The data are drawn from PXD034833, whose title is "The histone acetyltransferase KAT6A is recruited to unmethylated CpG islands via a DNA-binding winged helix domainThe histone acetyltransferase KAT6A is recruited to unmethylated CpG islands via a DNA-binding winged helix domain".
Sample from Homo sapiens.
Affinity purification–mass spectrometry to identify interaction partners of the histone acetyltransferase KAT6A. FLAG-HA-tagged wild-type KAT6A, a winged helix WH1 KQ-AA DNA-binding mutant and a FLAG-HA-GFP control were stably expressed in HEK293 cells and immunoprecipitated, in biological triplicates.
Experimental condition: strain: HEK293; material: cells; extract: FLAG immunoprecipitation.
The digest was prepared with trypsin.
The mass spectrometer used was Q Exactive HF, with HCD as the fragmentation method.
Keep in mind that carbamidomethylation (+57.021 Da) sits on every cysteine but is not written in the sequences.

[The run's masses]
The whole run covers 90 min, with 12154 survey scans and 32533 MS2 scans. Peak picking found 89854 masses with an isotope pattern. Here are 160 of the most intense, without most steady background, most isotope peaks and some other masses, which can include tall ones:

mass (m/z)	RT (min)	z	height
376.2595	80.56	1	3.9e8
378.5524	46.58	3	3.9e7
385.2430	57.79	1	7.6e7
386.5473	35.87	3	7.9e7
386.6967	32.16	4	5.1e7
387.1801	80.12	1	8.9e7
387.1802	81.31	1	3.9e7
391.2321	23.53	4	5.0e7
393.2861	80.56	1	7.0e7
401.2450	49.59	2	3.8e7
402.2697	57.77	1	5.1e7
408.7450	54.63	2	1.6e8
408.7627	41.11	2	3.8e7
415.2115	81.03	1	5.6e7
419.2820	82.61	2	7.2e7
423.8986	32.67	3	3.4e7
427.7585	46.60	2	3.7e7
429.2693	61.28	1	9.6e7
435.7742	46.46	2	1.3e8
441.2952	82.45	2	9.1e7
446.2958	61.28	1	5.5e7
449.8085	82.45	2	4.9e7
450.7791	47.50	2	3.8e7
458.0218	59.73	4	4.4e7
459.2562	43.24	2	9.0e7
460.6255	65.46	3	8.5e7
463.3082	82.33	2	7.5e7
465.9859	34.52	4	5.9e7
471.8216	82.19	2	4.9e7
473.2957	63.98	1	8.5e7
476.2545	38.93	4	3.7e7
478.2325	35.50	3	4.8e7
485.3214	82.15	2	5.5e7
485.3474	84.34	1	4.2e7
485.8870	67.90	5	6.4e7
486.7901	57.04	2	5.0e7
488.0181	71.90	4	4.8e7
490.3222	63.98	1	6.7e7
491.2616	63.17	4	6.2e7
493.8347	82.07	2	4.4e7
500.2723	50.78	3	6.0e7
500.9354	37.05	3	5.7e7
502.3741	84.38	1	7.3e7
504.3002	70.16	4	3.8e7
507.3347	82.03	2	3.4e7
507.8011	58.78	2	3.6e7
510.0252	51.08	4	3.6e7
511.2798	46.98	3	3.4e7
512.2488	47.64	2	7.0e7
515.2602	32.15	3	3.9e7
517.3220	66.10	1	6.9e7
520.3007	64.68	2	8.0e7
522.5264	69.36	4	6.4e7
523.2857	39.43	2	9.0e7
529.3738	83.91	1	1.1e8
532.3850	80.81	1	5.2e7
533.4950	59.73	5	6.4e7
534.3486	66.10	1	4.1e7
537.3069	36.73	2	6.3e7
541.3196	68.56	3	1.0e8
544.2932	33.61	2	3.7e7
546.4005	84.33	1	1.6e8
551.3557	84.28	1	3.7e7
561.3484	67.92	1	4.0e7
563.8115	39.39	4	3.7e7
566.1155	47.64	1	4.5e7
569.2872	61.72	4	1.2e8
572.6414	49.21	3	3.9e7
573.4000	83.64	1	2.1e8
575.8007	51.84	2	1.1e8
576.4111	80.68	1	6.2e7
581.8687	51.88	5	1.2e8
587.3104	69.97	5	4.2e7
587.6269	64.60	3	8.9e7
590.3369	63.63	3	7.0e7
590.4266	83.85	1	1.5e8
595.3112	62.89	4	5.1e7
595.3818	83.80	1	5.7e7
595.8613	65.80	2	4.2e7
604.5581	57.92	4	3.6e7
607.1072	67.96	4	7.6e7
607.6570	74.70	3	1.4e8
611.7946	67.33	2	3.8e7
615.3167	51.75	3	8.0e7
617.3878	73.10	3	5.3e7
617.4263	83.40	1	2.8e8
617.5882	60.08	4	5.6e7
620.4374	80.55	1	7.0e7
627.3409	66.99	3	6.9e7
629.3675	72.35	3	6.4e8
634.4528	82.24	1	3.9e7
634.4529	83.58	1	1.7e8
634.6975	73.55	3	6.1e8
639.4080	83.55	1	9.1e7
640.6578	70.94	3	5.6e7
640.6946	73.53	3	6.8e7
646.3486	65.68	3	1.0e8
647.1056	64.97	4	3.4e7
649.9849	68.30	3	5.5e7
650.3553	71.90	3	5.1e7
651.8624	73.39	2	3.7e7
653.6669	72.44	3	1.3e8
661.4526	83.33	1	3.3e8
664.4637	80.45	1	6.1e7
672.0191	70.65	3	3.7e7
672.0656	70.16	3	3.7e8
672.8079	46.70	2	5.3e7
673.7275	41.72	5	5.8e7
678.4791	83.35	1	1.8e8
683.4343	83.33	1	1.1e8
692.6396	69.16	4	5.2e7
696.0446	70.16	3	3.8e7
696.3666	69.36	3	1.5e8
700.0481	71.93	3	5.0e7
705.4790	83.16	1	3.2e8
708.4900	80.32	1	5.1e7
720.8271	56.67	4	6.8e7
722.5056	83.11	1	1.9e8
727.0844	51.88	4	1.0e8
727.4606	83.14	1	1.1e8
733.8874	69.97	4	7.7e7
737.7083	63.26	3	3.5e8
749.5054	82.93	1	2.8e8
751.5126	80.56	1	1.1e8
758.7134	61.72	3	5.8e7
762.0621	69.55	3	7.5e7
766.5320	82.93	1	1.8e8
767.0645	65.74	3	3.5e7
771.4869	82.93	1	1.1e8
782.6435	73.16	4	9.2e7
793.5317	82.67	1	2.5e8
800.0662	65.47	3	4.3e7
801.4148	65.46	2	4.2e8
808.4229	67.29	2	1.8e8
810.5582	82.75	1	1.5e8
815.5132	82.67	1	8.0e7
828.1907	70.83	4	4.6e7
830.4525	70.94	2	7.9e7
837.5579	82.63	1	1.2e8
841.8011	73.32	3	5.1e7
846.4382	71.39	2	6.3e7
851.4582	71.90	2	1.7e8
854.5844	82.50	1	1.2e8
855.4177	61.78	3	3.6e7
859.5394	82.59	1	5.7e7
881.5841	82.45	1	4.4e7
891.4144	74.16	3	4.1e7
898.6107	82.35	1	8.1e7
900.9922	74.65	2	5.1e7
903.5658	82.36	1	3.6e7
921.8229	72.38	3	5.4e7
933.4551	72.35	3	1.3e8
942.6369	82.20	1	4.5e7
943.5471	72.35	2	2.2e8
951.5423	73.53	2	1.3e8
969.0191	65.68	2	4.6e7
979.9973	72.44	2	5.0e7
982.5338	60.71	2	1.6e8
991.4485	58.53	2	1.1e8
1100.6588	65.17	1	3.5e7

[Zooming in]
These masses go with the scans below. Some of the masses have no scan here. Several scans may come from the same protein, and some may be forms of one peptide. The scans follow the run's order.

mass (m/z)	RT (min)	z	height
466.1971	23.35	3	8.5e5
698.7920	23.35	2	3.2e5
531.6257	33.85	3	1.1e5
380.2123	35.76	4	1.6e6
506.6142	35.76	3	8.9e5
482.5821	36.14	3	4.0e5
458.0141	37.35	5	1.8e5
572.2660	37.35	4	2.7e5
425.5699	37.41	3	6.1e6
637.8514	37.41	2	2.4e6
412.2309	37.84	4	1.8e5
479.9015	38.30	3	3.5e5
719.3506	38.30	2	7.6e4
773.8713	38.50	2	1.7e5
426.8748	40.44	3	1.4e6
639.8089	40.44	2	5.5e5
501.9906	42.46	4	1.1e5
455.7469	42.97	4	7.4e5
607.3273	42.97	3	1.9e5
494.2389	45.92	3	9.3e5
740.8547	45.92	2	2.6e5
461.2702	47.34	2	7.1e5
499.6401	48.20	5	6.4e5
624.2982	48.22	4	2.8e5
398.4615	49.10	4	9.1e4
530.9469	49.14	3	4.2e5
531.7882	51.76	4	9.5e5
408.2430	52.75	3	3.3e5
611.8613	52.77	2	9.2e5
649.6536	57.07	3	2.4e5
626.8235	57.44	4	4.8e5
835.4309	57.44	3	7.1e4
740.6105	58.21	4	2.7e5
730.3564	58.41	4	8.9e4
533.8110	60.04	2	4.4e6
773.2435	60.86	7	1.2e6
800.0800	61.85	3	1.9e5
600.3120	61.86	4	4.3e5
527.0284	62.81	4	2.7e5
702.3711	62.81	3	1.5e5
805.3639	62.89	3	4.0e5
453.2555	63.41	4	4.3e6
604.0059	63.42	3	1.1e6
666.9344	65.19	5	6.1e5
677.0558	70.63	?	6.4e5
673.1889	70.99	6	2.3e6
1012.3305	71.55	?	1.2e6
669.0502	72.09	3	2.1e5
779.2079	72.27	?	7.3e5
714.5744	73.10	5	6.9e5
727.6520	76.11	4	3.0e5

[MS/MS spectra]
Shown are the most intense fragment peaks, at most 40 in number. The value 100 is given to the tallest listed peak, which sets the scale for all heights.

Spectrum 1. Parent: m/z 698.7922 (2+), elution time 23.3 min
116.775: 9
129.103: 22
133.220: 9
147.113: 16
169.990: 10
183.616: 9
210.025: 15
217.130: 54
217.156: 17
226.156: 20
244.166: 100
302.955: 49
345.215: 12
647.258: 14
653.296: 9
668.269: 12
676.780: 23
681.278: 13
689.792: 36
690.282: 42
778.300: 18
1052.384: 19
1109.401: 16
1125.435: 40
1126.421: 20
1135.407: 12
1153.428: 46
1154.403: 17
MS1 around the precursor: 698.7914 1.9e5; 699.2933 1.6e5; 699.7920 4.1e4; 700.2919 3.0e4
Best match: RSECNMCNTPK
Estimated confidence: 95%
Ions assigned: 147.113 (y1); 244.166 (y2); 345.215 (y3); 647.258 (b5); 778.300 (b6); 1052.384 (b8); 1153.428 (b9); 129.103 (y1-H2O); 226.156 (y2-H2O); 1135.407 (b9-H2O); 689.792 (p-H2O++); 690.282 (p-NH3++)

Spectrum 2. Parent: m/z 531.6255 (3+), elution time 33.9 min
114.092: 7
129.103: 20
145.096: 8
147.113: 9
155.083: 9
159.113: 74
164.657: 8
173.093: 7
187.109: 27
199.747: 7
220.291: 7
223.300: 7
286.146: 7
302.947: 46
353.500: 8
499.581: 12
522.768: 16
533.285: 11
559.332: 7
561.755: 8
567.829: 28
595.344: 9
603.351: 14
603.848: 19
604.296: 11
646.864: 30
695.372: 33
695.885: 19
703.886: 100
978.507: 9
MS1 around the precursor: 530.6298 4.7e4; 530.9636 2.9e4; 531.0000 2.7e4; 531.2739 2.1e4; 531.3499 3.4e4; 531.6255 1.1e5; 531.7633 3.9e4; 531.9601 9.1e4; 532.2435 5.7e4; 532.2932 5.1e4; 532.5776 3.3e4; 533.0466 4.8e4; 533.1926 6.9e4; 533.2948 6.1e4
Best match: SVNSAGLHTVQRAPR
Estimated confidence: 90%
Ions assigned: 567.829 (y10++); 603.351 (y11++); 646.864 (y12++); 703.886 (y13++); 187.109 (b2); 695.372 (y13-NH3++); 159.113 (a2); 603.848 (y11++ M+1)

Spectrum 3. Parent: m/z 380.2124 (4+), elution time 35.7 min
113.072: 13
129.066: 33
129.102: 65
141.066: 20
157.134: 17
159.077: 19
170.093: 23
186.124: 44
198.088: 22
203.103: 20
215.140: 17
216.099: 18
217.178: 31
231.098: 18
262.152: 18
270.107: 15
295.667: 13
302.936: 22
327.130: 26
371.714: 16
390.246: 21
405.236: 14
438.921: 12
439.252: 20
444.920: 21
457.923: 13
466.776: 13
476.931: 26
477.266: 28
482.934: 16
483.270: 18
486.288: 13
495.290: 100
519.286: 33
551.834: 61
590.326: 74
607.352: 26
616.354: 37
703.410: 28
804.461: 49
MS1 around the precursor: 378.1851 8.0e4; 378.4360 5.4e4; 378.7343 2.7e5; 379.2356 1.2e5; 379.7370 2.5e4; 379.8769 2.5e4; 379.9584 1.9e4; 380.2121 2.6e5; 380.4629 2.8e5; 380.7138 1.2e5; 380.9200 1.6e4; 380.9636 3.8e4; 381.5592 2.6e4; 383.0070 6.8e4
Best match: AGGTEIGKTLAEKSR
Estimated confidence: 99%
Ions assigned: 262.152 (y2); 390.246 (y3); 519.286 (y4); 590.326 (y5); 295.667 (y5++); 703.410 (y6); 804.461 (y7); 466.776 (y8++); 495.290 (y9++); 551.834 (y10++); 616.354 (y11++); 444.920 (y12+++); 482.934 (y14+++); 129.066 (b2); 486.288 (y9-H2O++); 607.352 (y11-H2O++); 141.066 (internal-GT-H2O); 159.077 (internal-GT); 186.124 (internal-GK); 198.088 (internal-GGT-H2O); 203.103 (internal-TE-CO); 215.140 (internal-TL); 216.099 (internal-GGT); 231.098 (internal-TE); 483.270 (y14+++ M+1)

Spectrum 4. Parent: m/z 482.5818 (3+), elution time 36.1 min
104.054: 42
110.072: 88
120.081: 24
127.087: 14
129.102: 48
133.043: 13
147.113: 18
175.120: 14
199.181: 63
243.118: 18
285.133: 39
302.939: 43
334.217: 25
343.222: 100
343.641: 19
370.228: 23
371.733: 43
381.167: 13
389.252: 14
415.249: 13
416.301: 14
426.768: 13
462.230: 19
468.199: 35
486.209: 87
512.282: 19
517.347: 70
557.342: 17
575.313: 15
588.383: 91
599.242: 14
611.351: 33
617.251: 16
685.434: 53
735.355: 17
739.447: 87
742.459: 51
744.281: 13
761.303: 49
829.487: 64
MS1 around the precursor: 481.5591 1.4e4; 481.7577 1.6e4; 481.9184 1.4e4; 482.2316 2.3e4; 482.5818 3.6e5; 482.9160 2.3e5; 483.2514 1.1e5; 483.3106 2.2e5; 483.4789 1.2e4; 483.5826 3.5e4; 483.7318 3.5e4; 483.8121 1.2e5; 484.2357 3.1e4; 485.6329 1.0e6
Best match: HFNSMSGPATLRK
Estimated confidence: 99%
Ions assigned: 147.113 (y1); 416.301 (y3); 517.347 (y4); 588.383 (y5); 685.434 (y6); 343.222 (y6++); 742.459 (y7); 371.733 (y7++); 829.487 (y8); 415.249 (y8++); 285.133 (b2); 486.209 (b4); 617.251 (b5); 761.303 (b7); 129.102 (y1-H2O); 334.217 (y6-H2O++); 381.167 (b3-H2O); 468.199 (b4-H2O); 599.242 (b5-H2O); 343.641 (b6-H2O++); 744.281 (b7-NH3); 104.054 (Imm-M); 110.072 (Imm-H); 120.081 (Imm-F)

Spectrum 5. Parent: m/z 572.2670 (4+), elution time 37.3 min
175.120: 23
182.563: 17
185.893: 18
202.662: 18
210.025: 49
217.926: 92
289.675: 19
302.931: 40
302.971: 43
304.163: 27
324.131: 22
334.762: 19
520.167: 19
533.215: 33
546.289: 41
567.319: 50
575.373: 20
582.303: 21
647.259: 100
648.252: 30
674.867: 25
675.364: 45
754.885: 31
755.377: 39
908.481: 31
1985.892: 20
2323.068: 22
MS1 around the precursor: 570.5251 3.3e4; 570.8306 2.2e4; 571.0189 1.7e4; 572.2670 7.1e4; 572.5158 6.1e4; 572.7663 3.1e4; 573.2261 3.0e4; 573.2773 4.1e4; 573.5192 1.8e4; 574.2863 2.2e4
Best match: RSECNMCNTPKYAKLEER
Estimated confidence: 99%
Ions assigned: 175.120 (y1); 304.163 (y2); 546.289 (y4); 908.481 (y7); 567.319 (y9++); 674.867 (y11++); 754.885 (y12++); 533.215 (b4); 647.259 (b5); 324.131 (b5++); 520.167 (internal-NMCN)

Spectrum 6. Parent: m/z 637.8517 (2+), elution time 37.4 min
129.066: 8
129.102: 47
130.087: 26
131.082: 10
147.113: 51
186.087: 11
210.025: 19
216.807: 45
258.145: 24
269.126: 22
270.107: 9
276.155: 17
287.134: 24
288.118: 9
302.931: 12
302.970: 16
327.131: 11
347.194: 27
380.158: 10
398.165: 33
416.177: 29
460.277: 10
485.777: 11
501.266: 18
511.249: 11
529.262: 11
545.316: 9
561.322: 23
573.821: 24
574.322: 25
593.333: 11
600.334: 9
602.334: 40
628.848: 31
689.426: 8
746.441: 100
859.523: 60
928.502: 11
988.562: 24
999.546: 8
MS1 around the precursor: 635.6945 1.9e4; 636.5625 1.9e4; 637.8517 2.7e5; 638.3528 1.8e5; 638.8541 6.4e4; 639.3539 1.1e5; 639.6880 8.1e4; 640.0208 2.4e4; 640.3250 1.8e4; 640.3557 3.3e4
Compared with scan 3, the neutral mass is about 243.13 Da lighter. Shared peaks include scan 3's b2. Moved by the same mass: that scan's y3 to 147.113 (y1 here), y4 to 276.155 (y2 here), y5 to 347.194 (y3 here), y6 to 460.277 (y4 here), y7 to 561.322 (y5 here).
Best match: AGGTEIGKTLAEK
Estimated confidence: 99%
Ions assigned: 147.113 (y1); 276.155 (y2); 347.194 (y3); 460.277 (y4); 561.322 (y5); 689.426 (y6); 746.441 (y7); 859.523 (y8); 988.562 (y9); 545.316 (y10++); 573.821 (y11++); 602.334 (y12++); 129.066 (b2); 186.087 (b3); 287.134 (b4); 416.177 (b5); 529.262 (b6); 928.502 (b10); 999.546 (b11); 129.102 (y1-H2O); 130.087 (y1-NH3); 258.145 (y2-H2O); 485.777 (y9-H2O++); 593.333 (y12-H2O++); 269.126 (b4-H2O); 398.165 (b5-H2O); 511.249 (b6-H2O); 501.266 (a6); 628.848 (p-H2O++); 270.107 (internal-GTE-H2O); 288.118 (internal-GTE); 574.322 (y11++ M+1)

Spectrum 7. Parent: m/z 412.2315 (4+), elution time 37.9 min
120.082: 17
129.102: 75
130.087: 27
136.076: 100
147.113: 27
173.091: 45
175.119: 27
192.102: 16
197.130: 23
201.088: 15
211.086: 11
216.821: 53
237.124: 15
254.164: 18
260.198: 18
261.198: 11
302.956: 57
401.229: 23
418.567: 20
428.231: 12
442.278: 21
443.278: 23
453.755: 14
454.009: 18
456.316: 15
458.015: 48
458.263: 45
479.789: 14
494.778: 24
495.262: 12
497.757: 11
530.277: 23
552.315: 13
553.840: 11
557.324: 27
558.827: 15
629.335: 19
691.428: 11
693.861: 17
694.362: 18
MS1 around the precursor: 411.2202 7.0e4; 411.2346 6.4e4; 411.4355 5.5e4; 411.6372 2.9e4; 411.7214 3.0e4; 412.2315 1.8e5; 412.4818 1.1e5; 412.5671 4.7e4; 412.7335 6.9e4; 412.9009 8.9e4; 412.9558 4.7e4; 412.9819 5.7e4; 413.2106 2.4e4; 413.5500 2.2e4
Best match: RPFEKSRLDQELK
Estimated confidence: 99%
Ions assigned: 147.113 (y1); 260.198 (y2); 494.778 (y8++); 558.827 (y9++); 254.164 (b2); 401.229 (b3); 530.277 (b4); 629.335 (b10++); 693.861 (b11++); 129.102 (y1-H2O); 130.087 (y1-NH3); 120.082 (Imm-F); 694.362 (b11++ M+1)

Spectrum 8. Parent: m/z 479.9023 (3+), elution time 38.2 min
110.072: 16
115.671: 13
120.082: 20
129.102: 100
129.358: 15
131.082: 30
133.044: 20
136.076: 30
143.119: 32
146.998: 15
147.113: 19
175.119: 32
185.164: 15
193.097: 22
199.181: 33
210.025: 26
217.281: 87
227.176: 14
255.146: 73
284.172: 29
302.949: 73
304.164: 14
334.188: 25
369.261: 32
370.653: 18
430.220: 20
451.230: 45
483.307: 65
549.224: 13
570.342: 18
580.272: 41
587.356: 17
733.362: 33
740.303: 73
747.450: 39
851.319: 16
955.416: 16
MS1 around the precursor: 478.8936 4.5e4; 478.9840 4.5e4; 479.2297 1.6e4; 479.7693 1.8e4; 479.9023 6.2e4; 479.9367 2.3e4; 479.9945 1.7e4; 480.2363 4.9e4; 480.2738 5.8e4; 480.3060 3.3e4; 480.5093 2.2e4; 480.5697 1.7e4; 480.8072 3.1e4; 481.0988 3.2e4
Best match: RLVNSQCEFER
Estimated confidence: 99%
Ions assigned: 175.119 (y1); 304.164 (y2); 451.230 (y3); 580.272 (y4); 740.303 (y5); 370.653 (y5++); 369.261 (b3); 483.307 (b4); 570.342 (b5); 120.082 (Imm-F); 133.044 (Imm-C(cam))

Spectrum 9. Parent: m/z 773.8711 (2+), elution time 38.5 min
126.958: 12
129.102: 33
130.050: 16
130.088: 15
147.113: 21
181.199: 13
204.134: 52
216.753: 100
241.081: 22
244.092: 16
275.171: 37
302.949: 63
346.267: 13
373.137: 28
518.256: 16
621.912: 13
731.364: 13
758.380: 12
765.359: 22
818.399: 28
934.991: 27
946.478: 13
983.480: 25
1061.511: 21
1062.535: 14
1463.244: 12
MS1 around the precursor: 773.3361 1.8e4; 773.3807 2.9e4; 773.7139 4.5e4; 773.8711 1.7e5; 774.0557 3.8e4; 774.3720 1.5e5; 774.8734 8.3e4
Best match: (ac)-SENLDKSNVNEAGK
Estimated confidence: 99%
Ions assigned: 147.113 (y1); 204.134 (y2); 275.171 (y3); 518.256 (y5); 731.364 (y7); 818.399 (y8); 1061.511 (y10); 130.050 (b1); 373.137 (b3); 129.102 (y1-H2O); 130.088 (y1-NH3); 241.081 (b2-H2O); 765.359 (p-NH3++); 244.092 (internal-EN)

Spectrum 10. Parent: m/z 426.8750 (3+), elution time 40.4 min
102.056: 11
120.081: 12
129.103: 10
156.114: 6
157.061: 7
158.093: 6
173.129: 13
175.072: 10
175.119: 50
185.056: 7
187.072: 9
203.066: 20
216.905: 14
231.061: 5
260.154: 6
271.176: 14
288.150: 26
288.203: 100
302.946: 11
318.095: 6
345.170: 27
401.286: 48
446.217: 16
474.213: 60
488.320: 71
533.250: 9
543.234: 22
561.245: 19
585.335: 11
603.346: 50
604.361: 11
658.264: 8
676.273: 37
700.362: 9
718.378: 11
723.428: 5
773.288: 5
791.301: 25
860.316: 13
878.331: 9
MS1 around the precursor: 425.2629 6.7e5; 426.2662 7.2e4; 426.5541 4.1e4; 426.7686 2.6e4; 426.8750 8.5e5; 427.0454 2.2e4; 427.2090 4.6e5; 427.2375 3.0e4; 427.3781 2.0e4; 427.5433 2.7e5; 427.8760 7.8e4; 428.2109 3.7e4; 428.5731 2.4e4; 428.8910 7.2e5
Best match: RMGESDDSILR
Estimated confidence: 99%
Ions assigned: 175.119 (y1); 288.203 (y2); 401.286 (y3); 488.320 (y4); 603.346 (y5); 718.378 (y6); 288.150 (b2); 345.170 (b3); 474.213 (b4); 561.245 (b5); 676.273 (b6); 791.301 (b7); 878.331 (b8); 158.093 (y1-NH3); 271.176 (y2-NH3); 585.335 (y5-H2O); 700.362 (y6-H2O); 543.234 (b5-H2O); 658.264 (b6-H2O); 773.288 (b7-H2O); 860.316 (b8-H2O); 260.154 (a2); 446.217 (a4); 533.250 (a5); 175.072 (internal-SD-CO); 185.056 (internal-SD-H2O); 187.072 (internal-GE); 203.066 (internal-SD); 231.061 (internal-DD); 318.095 (internal-SDD); 102.056 (Imm-E)

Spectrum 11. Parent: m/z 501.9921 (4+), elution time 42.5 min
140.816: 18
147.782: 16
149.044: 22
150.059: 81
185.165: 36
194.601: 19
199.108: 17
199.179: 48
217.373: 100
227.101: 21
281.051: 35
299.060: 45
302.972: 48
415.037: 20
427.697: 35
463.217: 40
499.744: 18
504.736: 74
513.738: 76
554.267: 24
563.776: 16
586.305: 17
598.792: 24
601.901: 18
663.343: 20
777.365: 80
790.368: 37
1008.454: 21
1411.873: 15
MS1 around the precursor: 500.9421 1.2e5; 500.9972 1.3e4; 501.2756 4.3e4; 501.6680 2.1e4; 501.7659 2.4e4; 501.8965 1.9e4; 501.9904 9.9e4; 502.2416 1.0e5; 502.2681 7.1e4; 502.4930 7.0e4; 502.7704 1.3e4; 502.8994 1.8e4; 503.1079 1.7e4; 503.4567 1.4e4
Best match: HYRGPAGDATVASEKESVM
Estimated confidence: 90%
Ions assigned: 150.059 (y1); 427.697 (b8++); 463.217 (b9++); 513.738 (b10++); 598.792 (b12++); 1008.454 (b10-H2O); 504.736 (b10-H2O++); 554.267 (b11-H2O++)

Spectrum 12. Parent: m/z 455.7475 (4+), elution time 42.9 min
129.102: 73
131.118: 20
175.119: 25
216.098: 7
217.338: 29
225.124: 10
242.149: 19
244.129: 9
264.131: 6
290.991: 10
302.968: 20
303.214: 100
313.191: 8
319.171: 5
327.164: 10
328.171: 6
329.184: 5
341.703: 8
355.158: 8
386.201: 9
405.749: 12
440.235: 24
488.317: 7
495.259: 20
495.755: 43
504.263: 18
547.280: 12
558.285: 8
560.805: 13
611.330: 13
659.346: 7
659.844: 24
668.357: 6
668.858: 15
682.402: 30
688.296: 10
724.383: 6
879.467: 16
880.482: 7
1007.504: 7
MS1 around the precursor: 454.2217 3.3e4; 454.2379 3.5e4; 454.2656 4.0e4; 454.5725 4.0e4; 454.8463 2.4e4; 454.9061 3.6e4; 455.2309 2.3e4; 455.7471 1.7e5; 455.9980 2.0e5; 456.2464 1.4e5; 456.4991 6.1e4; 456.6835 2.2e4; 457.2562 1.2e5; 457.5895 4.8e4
Best match: LQSGVNTLQGFKEDKR
Estimated confidence: 99%
Ions assigned: 175.119 (y1); 303.214 (y2); 547.280 (y4); 879.467 (y7); 440.235 (y7++); 504.263 (y8++); 560.805 (y9++); 611.330 (y10++); 668.357 (y11++); 242.149 (b2); 329.184 (b3); 386.201 (b4); 495.259 (y8-H2O++); 495.755 (y8-NH3++); 659.346 (y11-H2O++); 659.844 (y11-NH3++); 225.124 (b2-NH3); 216.098 (internal-QS); 244.129 (internal-DK)

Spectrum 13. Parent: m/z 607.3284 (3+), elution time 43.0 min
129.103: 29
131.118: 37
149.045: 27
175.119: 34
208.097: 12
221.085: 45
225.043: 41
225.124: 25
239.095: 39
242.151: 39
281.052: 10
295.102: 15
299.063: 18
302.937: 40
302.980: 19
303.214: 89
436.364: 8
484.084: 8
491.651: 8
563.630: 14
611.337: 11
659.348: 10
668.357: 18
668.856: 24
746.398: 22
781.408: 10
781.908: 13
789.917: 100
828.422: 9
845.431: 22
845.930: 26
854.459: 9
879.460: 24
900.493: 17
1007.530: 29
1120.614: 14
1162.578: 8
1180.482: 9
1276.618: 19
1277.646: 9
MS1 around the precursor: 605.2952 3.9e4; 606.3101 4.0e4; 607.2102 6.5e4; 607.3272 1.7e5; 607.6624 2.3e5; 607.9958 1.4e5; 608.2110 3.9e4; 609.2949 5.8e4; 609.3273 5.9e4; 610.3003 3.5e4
The same neutral mass as scan 12, in a different charge state and at about the same time. The peaks in common include that scan's b2, y1, y2, y10++ and y11++.
Best match: LQSGVNTLQGFKEDKR
Estimated confidence: 99%
Ions assigned: 175.119 (y1); 303.214 (y2); 1007.530 (y8); 1120.614 (y9); 611.337 (y10++); 668.357 (y11++); 746.398 (y13++); 789.917 (y14++); 242.151 (b2); 659.348 (y11-H2O++); 781.408 (y14-NH3++); 845.431 (y15-NH3++); 225.124 (b2-NH3); 668.856 (y11++ M+1); 781.908 (y14-NH3++ M+1); 845.930 (y15-NH3++ M+1)

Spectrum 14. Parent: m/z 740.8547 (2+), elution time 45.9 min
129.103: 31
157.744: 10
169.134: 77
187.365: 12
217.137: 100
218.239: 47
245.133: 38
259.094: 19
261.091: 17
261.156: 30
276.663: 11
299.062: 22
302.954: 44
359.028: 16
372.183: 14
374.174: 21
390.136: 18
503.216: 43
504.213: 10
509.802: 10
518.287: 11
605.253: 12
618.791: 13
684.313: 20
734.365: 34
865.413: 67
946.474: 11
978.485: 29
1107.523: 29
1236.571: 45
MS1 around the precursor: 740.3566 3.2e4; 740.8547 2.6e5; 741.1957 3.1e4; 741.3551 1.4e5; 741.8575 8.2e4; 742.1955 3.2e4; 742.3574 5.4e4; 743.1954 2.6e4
Best match: LMEEIMSEKENK
Estimated confidence: 99%
Ions assigned: 261.156 (y2); 518.287 (y4); 734.365 (y6); 865.413 (y7); 978.485 (y8); 1107.523 (y9); 1236.571 (y10); 618.791 (y10++); 684.313 (y11++); 245.133 (b2); 374.174 (b3); 503.216 (b4); 129.103 (y1-H2O); 372.183 (y3-H2O); 217.137 (a2); 259.094 (internal-EE); 261.091 (internal-ME); 390.136 (internal-MEE)

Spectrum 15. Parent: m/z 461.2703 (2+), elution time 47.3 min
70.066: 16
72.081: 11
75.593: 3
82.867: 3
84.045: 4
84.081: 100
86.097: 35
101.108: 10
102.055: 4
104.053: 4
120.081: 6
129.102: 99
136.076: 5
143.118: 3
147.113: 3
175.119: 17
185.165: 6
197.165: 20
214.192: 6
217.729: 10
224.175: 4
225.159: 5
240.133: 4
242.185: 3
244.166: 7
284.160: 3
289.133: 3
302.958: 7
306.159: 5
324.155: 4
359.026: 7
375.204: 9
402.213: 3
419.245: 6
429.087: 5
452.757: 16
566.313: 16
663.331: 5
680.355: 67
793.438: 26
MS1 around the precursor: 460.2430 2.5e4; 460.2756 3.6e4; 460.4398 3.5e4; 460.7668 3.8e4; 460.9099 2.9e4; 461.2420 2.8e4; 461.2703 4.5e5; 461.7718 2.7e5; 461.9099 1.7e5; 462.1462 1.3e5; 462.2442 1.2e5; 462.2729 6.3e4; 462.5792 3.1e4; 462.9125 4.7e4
Best match: KINFLMR
Estimated confidence: 99%
Ions assigned: 175.119 (y1); 306.159 (y2); 419.245 (y3); 566.313 (y4); 680.355 (y5); 793.438 (y6); 242.185 (b2); 289.133 (y2-NH3); 402.213 (y3-NH3); 663.331 (y5-NH3); 224.175 (b2-H2O); 225.159 (b2-NH3); 101.108 (a1); 214.192 (a2); 452.757 (p-NH3++); 375.204 (internal-INF); 84.081 (Imm-K-NH3); 86.097 (Imm-L/I); 104.053 (Imm-M); 120.081 (Imm-F)

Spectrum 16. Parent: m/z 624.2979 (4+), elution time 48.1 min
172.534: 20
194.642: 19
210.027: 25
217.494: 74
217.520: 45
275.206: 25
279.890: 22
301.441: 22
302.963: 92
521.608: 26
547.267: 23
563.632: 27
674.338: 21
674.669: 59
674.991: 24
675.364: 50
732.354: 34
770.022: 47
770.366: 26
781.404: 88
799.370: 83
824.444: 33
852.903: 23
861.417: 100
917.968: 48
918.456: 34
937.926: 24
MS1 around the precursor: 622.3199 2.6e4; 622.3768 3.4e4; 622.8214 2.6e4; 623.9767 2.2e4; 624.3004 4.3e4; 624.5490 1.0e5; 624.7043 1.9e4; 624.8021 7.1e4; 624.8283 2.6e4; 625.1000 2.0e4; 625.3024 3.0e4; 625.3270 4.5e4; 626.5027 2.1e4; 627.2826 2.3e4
Best match: VSDGDWICPDKKCGNVNFARR
Estimated confidence: 90%
Ions assigned: 547.267 (y9++); 675.364 (y11++); 781.404 (y13++); 861.417 (y14++); 917.968 (y15++); 674.338 (y16+++); 770.022 (y19+++); 852.903 (y14-NH3++)

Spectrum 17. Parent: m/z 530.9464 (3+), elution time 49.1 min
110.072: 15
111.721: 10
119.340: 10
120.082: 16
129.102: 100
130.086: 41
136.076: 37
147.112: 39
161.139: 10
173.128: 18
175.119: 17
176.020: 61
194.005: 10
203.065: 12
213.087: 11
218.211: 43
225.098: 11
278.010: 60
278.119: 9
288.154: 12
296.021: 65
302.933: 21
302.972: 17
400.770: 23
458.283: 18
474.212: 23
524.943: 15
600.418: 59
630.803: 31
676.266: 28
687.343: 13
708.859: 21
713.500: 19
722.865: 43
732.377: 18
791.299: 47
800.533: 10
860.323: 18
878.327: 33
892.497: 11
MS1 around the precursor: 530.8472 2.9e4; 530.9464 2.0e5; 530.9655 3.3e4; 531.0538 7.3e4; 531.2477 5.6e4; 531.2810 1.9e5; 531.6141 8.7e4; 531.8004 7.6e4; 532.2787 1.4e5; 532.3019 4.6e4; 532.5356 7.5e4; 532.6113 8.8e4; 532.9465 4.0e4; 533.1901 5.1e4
Compared with scan 10, the neutral mass is about 312.21 Da heavier. The peaks in common include that scan's b4, b6, b7 and b8. Shifted by that mass: that scan's y2 to 600.418 (y5 here), y3 to 713.500 (y6 here), y4 to 800.533 (y7 here).
Best match: RMGESDDSILRLAK
Estimated confidence: 99%
Ions assigned: 147.112 (y1); 600.418 (y5); 713.500 (y6); 800.533 (y7); 400.770 (y7++); 458.283 (y8++); 474.212 (b4); 676.266 (b6); 791.299 (b7); 878.327 (b8); 630.803 (b11++); 687.343 (b12++); 722.865 (b13++); 129.102 (y1-H2O); 130.086 (y1-NH3); 708.859 (y13-H2O++); 860.323 (b8-H2O); 524.943 (p-H2O+++); 203.065 (internal-SD)

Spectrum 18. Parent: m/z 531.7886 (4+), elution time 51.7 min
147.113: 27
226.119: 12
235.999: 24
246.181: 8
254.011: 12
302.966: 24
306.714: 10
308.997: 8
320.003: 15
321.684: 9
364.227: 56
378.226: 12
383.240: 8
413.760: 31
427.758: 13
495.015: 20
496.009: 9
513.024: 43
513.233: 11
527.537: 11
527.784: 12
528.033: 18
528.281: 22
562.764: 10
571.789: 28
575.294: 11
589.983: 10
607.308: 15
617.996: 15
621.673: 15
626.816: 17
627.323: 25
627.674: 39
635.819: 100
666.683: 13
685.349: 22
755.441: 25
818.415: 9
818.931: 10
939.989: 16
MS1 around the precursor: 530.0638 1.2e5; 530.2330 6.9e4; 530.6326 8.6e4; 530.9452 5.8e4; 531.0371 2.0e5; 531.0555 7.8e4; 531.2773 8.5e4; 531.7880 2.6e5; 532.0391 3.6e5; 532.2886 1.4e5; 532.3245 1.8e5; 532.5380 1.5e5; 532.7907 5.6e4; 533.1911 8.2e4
Best match: DKLREIVGASTNWRDHVK
Estimated confidence: 99%
Ions assigned: 147.113 (y1); 246.181 (y2); 383.240 (y3); 571.789 (y9++); 607.308 (y10++); 635.819 (y11++); 685.349 (y12++); 589.983 (y15+++); 627.674 (y16+++); 321.684 (b5++); 755.441 (b6); 378.226 (b6++); 427.758 (b7++); 939.989 (b16++); 626.816 (y11-H2O++); 226.119 (b2-H2O); 527.537 (p-NH3++++); 527.784 (p-NH3++++ M+1); 528.033 (p-NH3++++ M+2); 528.281 (p-NH3++++ M+3); 627.323 (y11-H2O++ M+1)

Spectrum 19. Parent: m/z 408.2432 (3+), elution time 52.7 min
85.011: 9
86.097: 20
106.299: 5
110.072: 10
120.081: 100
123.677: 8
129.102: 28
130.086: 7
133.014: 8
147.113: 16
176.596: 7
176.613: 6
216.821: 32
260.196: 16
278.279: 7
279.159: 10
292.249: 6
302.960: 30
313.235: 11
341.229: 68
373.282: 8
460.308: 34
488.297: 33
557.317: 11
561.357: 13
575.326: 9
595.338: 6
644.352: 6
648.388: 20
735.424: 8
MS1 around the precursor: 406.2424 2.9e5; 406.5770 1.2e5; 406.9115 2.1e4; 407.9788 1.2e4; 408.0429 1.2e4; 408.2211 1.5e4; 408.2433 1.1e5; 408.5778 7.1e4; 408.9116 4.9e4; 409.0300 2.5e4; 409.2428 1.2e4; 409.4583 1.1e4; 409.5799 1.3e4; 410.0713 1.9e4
Best match: RIAFSSTSLLK
Estimated confidence: 99%
Ions assigned: 147.113 (y1); 260.196 (y2); 373.282 (y3); 460.308 (y4); 561.357 (y5); 648.388 (y6); 735.424 (y7); 341.229 (b3); 488.297 (b4); 575.326 (b5); 129.102 (y1-H2O); 130.086 (y1-NH3); 557.317 (b5-H2O); 279.159 (b5-H2O++); 644.352 (b6-H2O); 313.235 (a3); 86.097 (Imm-L/I); 120.081 (Imm-F)

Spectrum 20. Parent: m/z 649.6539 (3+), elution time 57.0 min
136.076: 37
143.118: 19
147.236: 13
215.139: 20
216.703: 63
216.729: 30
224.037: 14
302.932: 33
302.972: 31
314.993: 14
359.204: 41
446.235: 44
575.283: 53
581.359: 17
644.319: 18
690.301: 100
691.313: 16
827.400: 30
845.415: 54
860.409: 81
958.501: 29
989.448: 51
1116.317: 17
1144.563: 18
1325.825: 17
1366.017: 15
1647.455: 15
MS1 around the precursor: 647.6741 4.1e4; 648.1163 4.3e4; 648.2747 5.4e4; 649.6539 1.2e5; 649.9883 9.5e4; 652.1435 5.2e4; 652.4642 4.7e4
Best match: ISHSLYSGIEGLDESPSR
Estimated confidence: 90%
Ions assigned: 359.204 (y3); 446.235 (y4); 575.283 (y5); 690.301 (y6); 860.409 (y8); 989.448 (y9); 845.415 (b8); 958.501 (b9); 1144.563 (b11); 827.400 (b8-H2O); 136.076 (Imm-Y)

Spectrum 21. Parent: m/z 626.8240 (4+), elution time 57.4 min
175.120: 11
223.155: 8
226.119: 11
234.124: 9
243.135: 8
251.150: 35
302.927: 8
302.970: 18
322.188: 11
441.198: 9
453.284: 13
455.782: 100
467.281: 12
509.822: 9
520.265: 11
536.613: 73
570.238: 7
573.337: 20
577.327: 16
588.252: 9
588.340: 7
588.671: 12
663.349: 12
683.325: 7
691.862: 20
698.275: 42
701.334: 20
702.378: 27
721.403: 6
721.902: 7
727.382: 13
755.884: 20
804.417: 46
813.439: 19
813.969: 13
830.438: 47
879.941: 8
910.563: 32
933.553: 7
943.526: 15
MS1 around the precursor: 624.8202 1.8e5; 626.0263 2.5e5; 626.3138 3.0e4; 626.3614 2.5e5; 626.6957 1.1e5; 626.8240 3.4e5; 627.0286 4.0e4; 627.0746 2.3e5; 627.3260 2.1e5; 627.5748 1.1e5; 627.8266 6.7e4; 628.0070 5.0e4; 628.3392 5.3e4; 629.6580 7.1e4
Best match: ESELELPVPGAGGDGADPGLSKRPR
Estimated confidence: 90%
Ions assigned: 175.120 (y1); 910.563 (y8); 455.782 (y8++); 577.327 (y11++); 663.349 (y13++); 691.862 (y14++); 727.382 (y15++); 755.884 (y16++); 804.417 (y17++); 536.613 (y17+++); 588.252 (b5); 701.334 (b6); 441.198 (b4-H2O); 570.238 (b5-H2O); 683.325 (b6-H2O); 226.119 (internal-PGA); 243.135 (internal-EL)
Probably co-isolated: LHAIKEQLIQEGLLDR, charge 3, m/z 626.03; its peaks: 251.150 (b2); 322.188 (b3); 573.337 (y5); 702.378 (y6); 830.438 (y7); 933.553 (b8); 943.526 (y8)

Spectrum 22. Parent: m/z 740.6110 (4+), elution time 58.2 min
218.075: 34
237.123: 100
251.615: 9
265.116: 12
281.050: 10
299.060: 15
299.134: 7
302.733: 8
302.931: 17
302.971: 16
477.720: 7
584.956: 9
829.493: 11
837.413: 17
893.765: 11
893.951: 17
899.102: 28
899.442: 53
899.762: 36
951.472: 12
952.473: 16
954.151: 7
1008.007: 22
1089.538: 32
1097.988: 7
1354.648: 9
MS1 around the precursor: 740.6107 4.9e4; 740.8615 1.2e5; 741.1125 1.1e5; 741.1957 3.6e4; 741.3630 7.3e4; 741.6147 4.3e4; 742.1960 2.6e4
Best match: TYGESMLYLDGQRHFNSMSGPATLRK
Estimated confidence: 60%
Ions assigned: 893.951 (y16++); 951.472 (y17++); 1008.007 (y18++); 1089.538 (y19++); 899.102 (y24+++); 265.116 (b2); 237.123 (a2); 899.442 (y24+++ M+1)

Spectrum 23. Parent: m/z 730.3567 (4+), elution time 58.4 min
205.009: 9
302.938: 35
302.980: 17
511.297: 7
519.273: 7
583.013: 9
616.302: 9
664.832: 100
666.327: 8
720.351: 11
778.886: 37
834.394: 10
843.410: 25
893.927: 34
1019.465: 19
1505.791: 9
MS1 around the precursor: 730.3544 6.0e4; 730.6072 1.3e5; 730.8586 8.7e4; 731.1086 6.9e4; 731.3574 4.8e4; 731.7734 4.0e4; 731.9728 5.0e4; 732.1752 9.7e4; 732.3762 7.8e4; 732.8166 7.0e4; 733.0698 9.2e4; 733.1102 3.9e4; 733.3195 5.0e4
Best match: TLDTAKEMEITEVEPPGRLDSSTQDR
Estimated confidence: 90%
Ions assigned: 616.302 (y11++); 664.832 (y12++); 778.886 (y14++); 843.410 (y15++); 893.927 (y16++); 1019.465 (b9); 834.394 (b23+++); 720.351 (y13-H2O++)

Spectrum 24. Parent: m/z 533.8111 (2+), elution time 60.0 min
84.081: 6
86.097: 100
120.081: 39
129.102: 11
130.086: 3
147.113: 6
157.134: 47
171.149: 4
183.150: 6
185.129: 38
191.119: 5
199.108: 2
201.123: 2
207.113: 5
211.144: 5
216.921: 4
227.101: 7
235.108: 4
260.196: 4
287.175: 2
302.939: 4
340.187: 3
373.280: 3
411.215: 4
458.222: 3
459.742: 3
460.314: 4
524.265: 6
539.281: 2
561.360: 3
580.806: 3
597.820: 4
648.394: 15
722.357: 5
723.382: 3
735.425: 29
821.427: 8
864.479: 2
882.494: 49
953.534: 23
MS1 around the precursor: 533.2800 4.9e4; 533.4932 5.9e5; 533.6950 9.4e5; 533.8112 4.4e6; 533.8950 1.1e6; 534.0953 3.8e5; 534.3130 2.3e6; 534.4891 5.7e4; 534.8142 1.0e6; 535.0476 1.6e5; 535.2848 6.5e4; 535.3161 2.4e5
Relative to scan 19, this peptide measures about 156.10 Da lighter. Shared peaks include scan 19's y1, y2, y3, y4, y5, y6 and y7. Moved by the same mass: that scan's b3 to 185.129 (b2 here).
Best match: IAFSSTSLLK
Estimated confidence: 99%
Ions assigned: 147.113 (y1); 260.196 (y2); 373.280 (y3); 460.314 (y4); 561.360 (y5); 648.394 (y6); 735.425 (y7); 882.494 (y8); 953.534 (y9); 185.129 (b2); 129.102 (y1-H2O); 130.086 (y1-NH3); 864.479 (y8-H2O); 157.134 (a2); 201.123 (internal-SL); 207.113 (internal-FS-CO); 235.108 (internal-FS); 84.081 (Imm-K-NH3); 86.097 (Imm-L/I); 120.081 (Imm-F)

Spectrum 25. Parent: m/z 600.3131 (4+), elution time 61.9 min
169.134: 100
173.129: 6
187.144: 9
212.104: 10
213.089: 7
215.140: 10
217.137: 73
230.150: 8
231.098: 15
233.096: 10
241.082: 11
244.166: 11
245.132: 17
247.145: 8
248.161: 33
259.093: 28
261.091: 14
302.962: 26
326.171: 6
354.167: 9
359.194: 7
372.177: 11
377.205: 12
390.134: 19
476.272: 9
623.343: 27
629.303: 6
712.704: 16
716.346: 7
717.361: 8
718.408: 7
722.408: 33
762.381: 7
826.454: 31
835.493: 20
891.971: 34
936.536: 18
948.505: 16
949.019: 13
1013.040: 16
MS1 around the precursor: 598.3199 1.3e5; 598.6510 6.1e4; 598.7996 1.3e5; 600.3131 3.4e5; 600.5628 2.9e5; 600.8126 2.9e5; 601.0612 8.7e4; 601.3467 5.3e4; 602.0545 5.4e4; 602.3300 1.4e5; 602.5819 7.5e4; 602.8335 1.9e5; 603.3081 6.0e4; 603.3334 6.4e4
Best match: LMEEIMSEKENKTIVFVETK
Estimated confidence: 99%
Ions assigned: 248.161 (y2); 377.205 (y3); 476.272 (y4); 623.343 (y5); 722.408 (y6); 835.493 (y7); 936.536 (y8); 718.408 (y12++); 826.454 (y14++); 891.971 (y15++); 948.505 (y16++); 1013.040 (y17++); 762.381 (y19+++); 245.132 (b2); 230.150 (y2-H2O); 359.194 (y3-H2O); 217.137 (a2); 187.144 (internal-TI-CO); 213.089 (internal-ET-H2O); 215.140 (internal-TI); 231.098 (internal-ET); 233.096 (internal-ME-CO); 241.082 (internal-EE-H2O); 247.145 (internal-VF); 259.093 (internal-EE); 261.091 (internal-ME); 354.167 (internal-EEI-H2O); 372.177 (internal-EEI); 390.134 (internal-MEE)

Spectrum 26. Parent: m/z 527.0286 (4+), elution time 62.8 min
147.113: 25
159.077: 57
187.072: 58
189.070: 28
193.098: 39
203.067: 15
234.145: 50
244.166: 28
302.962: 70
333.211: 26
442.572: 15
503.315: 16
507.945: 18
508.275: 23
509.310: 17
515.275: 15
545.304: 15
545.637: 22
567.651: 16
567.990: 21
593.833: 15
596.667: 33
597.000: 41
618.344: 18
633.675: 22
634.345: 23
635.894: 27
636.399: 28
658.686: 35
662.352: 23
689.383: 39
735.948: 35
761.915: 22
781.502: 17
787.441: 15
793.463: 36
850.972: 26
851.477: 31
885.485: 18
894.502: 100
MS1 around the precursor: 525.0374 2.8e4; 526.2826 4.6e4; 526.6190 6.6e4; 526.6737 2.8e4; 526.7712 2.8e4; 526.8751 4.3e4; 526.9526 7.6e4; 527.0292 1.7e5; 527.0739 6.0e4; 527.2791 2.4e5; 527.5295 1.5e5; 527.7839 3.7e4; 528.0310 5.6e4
Best match: MGESDDSILRLAKADGIVSK
Estimated confidence: 99%
Ions assigned: 147.113 (y1); 234.145 (y2); 333.211 (y3); 503.315 (y5); 618.344 (y6); 689.383 (y7); 635.894 (y12++); 735.948 (y14++); 793.463 (y15++); 850.972 (y16++); 567.651 (y16+++); 894.502 (y17++); 596.667 (y17+++); 658.686 (y19+++); 189.070 (b2); 885.485 (y17-H2O++); 159.077 (internal-GE-CO); 187.072 (internal-GE); 203.067 (internal-SD); 567.990 (y16+++ M+1); 597.000 (y17+++ M+1); 636.399 (y12++ M+1); 851.477 (y16++ M+1)

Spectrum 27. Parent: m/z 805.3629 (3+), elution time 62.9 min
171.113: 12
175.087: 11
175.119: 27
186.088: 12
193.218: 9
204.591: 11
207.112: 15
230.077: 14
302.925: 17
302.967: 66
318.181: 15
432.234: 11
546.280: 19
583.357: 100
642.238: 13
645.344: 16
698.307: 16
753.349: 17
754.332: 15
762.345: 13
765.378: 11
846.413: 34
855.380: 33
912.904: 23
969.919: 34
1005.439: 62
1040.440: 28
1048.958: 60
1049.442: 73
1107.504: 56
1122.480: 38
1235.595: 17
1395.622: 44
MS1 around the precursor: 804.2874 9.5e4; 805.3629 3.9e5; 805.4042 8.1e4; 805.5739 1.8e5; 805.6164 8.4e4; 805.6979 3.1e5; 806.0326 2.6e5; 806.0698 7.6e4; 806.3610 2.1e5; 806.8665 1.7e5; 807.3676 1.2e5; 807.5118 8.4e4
Best match: GLFSANDWQCKTCSNVNWAR
Estimated confidence: 99%
Ions assigned: 175.119 (y1); 432.234 (y3); 546.280 (y4); 645.344 (y5); 846.413 (y7); 1107.504 (y9); 1235.595 (y10); 1395.622 (y11); 698.307 (y11++); 762.345 (y12++); 855.380 (y13++); 912.904 (y14++); 969.919 (y15++); 1005.439 (y16++); 1048.958 (y17++); 1122.480 (y18++); 171.113 (b2); 318.181 (b3); 753.349 (y12-H2O++); 1040.440 (y17-NH3++); 186.088 (internal-AN); 230.077 (internal-ND)

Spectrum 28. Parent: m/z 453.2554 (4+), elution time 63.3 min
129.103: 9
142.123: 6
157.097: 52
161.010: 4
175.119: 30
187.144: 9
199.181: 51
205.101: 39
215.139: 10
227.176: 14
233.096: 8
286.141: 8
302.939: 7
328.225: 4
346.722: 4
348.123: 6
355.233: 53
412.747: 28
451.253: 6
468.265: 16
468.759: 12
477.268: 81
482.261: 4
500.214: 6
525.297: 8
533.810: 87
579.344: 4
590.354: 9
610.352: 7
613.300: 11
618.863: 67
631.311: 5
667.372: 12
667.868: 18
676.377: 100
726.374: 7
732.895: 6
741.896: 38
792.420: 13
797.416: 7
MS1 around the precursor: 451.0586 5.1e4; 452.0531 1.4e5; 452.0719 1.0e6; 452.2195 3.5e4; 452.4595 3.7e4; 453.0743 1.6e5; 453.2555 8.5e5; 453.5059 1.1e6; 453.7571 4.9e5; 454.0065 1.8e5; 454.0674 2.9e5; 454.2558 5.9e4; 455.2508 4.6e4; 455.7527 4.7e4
Best match: ILTMDGLIEDIKHRR
Estimated confidence: 99%
Ions assigned: 175.119 (y1); 355.233 (y5++); 412.747 (y6++); 477.268 (y7++); 533.810 (y8++); 590.354 (y9++); 618.863 (y10++); 676.377 (y11++); 451.253 (y11+++); 741.896 (y12++); 792.420 (y13++); 227.176 (b2); 328.225 (b3); 631.311 (b6); 579.344 (y4-NH3); 346.722 (y5-NH3++); 468.265 (y7-H2O++); 468.759 (y7-NH3++); 525.297 (y8-NH3++); 610.352 (y10-NH3++); 667.372 (y11-H2O++); 667.868 (y11-NH3++); 732.895 (y12-H2O++); 613.300 (b6-H2O); 199.181 (a2); 187.144 (internal-LT-CO); 205.101 (internal-TM-CO); 215.139 (internal-LT); 233.096 (internal-TM); 286.141 (internal-DGL); 348.123 (internal-TMD)

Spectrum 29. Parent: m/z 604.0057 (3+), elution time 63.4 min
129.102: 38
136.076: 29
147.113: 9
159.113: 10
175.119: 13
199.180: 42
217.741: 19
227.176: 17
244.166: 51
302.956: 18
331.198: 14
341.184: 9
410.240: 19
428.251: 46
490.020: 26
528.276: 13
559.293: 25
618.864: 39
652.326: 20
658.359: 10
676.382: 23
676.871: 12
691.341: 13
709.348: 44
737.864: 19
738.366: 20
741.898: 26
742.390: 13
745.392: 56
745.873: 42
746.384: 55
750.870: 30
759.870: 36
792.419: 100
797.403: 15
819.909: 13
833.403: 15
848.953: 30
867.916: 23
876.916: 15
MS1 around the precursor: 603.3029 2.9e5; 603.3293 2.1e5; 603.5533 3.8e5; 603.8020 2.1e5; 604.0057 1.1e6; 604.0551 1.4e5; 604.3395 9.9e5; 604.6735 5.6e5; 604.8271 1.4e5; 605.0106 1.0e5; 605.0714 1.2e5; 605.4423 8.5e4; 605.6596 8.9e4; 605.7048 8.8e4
Same neutral mass as scan 28, at another charge and at about the same time. Shared peaks include scan 28's b2, y1, y10++, y11++, y12++ and y13++.
Best match: ILTMDGLIEDIKHRR
Estimated confidence: 90%
Ions assigned: 175.119 (y1); 618.864 (y10++); 676.382 (y11++); 741.898 (y12++); 792.419 (y13++); 848.953 (y14++); 227.176 (b2); 199.180 (a2)

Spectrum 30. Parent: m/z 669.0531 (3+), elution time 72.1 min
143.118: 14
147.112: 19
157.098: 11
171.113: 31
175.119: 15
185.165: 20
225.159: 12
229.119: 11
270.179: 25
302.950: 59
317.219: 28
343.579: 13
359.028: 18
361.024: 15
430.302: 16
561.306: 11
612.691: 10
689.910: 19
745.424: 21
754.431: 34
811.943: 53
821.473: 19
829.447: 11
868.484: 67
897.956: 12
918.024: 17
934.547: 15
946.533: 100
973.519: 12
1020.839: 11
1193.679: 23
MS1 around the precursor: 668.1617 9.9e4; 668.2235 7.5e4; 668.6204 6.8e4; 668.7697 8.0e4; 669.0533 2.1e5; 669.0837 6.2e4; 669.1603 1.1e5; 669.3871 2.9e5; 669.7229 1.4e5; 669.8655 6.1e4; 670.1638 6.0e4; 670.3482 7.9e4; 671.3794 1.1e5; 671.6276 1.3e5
Best match: IGVLDEGKMKLDYILGLK
Estimated confidence: 99%
Ions assigned: 147.112 (y1); 317.219 (y3); 430.302 (y4); 821.473 (y7); 934.547 (y8); 1193.679 (y10); 689.910 (y12++); 754.431 (y13++); 811.943 (y14++); 868.484 (y15++); 918.024 (y16++); 946.533 (y17++); 171.113 (b2); 270.179 (b3); 745.424 (y13-H2O++); 143.118 (a2); 157.098 (internal-GV); 229.119 (internal-LD)

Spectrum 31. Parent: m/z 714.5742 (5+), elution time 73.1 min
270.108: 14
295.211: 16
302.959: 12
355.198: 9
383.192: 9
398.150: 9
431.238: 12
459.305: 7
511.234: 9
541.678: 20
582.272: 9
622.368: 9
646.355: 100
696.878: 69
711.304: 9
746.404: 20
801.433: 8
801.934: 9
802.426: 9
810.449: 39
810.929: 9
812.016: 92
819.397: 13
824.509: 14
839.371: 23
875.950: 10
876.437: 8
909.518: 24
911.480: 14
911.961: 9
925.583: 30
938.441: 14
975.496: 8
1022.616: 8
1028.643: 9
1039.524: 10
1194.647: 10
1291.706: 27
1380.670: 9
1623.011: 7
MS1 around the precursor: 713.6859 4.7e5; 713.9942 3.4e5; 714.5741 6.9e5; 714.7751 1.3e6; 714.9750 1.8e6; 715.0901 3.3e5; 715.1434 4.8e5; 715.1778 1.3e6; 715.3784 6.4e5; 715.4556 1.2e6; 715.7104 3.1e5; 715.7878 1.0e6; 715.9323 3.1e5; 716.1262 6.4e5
Best match: EMHLAEQVTNNLKELAQQVTPGDIVSTYGVRK
Estimated confidence: 99%
Ions assigned: 459.305 (y4); 622.368 (y5); 810.449 (y7); 909.518 (y8); 1194.647 (y11); 1291.706 (y12); 646.355 (y12++); 431.238 (y12+++); 696.878 (y13++); 746.404 (y14++); 398.150 (b3); 511.234 (b4); 582.272 (b5); 711.304 (b6); 839.371 (b7); 938.441 (b8); 1380.670 (b12); 819.397 (b14++); 875.950 (b15++); 975.496 (b17++); 1039.524 (b18++); 801.433 (y15-H2O++); 801.934 (y15-NH3++); 270.108 (internal-PGD); 355.198 (internal-VTPG); 383.192 (internal-PGDI)

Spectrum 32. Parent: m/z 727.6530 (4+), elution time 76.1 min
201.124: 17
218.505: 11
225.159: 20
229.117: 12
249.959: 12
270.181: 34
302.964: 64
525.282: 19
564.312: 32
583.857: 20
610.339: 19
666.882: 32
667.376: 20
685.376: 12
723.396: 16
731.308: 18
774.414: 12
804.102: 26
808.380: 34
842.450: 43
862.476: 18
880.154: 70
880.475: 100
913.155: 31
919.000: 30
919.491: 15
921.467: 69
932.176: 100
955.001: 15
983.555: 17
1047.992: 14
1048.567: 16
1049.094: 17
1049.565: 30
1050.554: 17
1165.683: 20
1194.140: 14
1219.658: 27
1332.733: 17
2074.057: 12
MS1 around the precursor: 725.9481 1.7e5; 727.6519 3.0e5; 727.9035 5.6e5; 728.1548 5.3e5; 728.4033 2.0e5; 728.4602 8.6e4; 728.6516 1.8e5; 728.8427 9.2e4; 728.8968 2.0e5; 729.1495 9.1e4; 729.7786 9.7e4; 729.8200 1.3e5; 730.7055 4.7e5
Against scan 30, this peptide measures about 902.45 Da heavier. Shared peaks include scan 30's b3. Shifted by that mass: scan 30's y1 to 1049.565 (y8 here), y3 to 1219.658 (y10 here), y4 to 1332.733 (y11 here).
Best match: IGVLDEGKMKLDYILGLKIEDFLER
Estimated confidence: 99%
Ions assigned: 564.312 (y4); 808.380 (y6); 921.467 (y7); 1049.565 (y8); 525.282 (y8++); 1219.658 (y10); 610.339 (y10++); 1332.733 (y11); 666.882 (y11++); 862.476 (y14++); 919.000 (y15++); 1048.567 (y17++); 804.102 (y20+++); 842.450 (y21+++); 880.154 (y22+++); 913.155 (y23+++); 932.176 (y24+++); 270.181 (b3); 723.396 (p-NH3++++); 201.124 (internal-LD-CO); 229.117 (internal-LD)

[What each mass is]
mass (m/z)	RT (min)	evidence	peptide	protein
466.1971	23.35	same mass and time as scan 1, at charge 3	RSECNMCNTPK	ZRANB2
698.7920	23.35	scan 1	RSECNMCNTPK	ZRANB2
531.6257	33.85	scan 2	SVNSAGLHTVQRAPR	PARD3
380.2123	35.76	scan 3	AGGTEIGKTLAEKSR	ZRANB2
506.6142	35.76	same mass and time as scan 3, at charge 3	AGGTEIGKTLAEKSR	ZRANB2
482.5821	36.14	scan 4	HFNSMSGPATLRK	ACOT9
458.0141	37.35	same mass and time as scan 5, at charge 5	RSECNMCNTPKYAKLEER	ZRANB2
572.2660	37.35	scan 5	RSECNMCNTPKYAKLEER	ZRANB2
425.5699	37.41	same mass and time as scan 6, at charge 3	AGGTEIGKTLAEK	ZRANB2
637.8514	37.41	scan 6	AGGTEIGKTLAEK	ZRANB2
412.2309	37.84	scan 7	RPFEKSRLDQELK	RPS9
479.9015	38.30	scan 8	RLVNSQCEFER	BRD7
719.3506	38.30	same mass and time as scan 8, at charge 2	RLVNSQCEFER	BRD7
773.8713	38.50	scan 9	(ac)-SENLDKSNVNEAGK	TCP11L1
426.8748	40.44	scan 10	RMGESDDSILR	RPS21
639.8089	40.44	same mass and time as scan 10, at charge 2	RMGESDDSILR	RPS21
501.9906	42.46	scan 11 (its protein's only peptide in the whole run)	HYRGPAGDATVASEKESVM	SLC1A5 (rests on one peptide)
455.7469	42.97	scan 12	LQSGVNTLQGFKEDKR	BRD7
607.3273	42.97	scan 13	LQSGVNTLQGFKEDKR	BRD7
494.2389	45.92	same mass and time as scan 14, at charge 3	LMEEIMSEKENK	DDX5
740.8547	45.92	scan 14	LMEEIMSEKENK	DDX5
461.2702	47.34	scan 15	KINFLMR	MRPS21
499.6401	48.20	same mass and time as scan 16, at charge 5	VSDGDWICPDKKCGNVNFARR	ZRANB2
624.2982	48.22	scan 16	VSDGDWICPDKKCGNVNFARR	ZRANB2
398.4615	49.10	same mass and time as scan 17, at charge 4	RMGESDDSILRLAK	RPS21
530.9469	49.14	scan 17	RMGESDDSILRLAK	RPS21
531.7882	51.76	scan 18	DKLREIVGASTNWRDHVK	ACOT9
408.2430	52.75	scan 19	RIAFSSTSLLK	ACOT9
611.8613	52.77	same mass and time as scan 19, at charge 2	RIAFSSTSLLK	ACOT9
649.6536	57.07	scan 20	ISHSLYSGIEGLDESPSR	PARD3
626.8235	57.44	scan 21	ESELELPVPGAGGDGADPGLSKRPR	RBFOX2
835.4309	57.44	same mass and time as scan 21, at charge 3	ESELELPVPGAGGDGADPGLSKRPR	RBFOX2
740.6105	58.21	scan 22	TYGESMLYLDGQRHFNSMSGPATLRK (uncertain)	ACOT9, if the peptide is right
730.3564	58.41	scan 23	TLDTAKEMEITEVEPPGRLDSSTQDR	BRD7
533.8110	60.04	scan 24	IAFSSTSLLK	ACOT9
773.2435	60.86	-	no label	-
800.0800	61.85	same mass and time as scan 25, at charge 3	LMEEIMSEKENKTIVFVETK	DDX5
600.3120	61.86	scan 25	LMEEIMSEKENKTIVFVETK	DDX5
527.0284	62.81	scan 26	MGESDDSILRLAKADGIVSK	RPS21
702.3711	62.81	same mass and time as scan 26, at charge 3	MGESDDSILRLAKADGIVSK	RPS21
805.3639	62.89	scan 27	GLFSANDWQCKTCSNVNWAR	ZRANB2
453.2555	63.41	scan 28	ILTMDGLIEDIKHRR	MRPS21
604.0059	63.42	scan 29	ILTMDGLIEDIKHRR	MRPS21
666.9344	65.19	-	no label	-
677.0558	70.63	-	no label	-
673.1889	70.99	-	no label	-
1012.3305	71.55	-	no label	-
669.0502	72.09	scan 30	IGVLDEGKMKLDYILGLK	RPS9
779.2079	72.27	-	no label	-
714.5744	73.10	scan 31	EMHLAEQVTNNLKELAQQVTPGDIVSTYGVRK	BRD7
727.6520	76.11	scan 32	IGVLDEGKMKLDYILGLKIEDFLER	RPS9

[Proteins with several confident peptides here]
- Scans 1, 3, 5, 6, 16 and 27: 6 peptides of Zinc finger Ran-binding domain-containing protein 2 (ZRANB2, O95218). These scans cover residues 8-28 and 47-99 of its 330 residues.
- Scans 2 and 20: 2 peptides of Partitioning defective 3 homolog (PARD3, Q8TEW0). These scans cover residues 393-407 and 714-731 of its 1356 residues.
- Scans 4, 18, 19 and 24: 4 peptides of Acyl-coenzyme A thioesterase 9, mitochondrial (ACOT9, Q9Y305). These scans cover residues 42-59, 240-250 and 421-433 of its 439 residues. Scan 22 may belong here too.
- Scans 7, 30 and 32: 3 peptides of Small ribosomal subunit protein uS4 (RPS9, P46781). These scans cover residues 18-30 and 84-108 of its 194 residues.
- Scans 8, 12, 13, 23 and 31: 4 peptides of Bromodomain-containing protein 7 (BRD7, Q9NPI1). These scans cover residues 332-342, 378-393, 492-517 and 582-613 of its 651 residues.
- Scans 10, 17 and 26: 3 peptides of Small ribosomal subunit protein eS21 (RPS21, P63220). These scans cover residues 61-81 of its 83 residues.
- Scans 14 and 25: 2 peptides of Probable ATP-dependent RNA helicase DDX5 (DDX5, P17844). These scans cover residues 332-351 of its 614 residues.
- Scans 15, 28 and 29: 2 peptides of Small ribosomal subunit protein bS21m (MRPS21, P82921). These scans cover residues 29-43 and 71-77 of its 87 residues.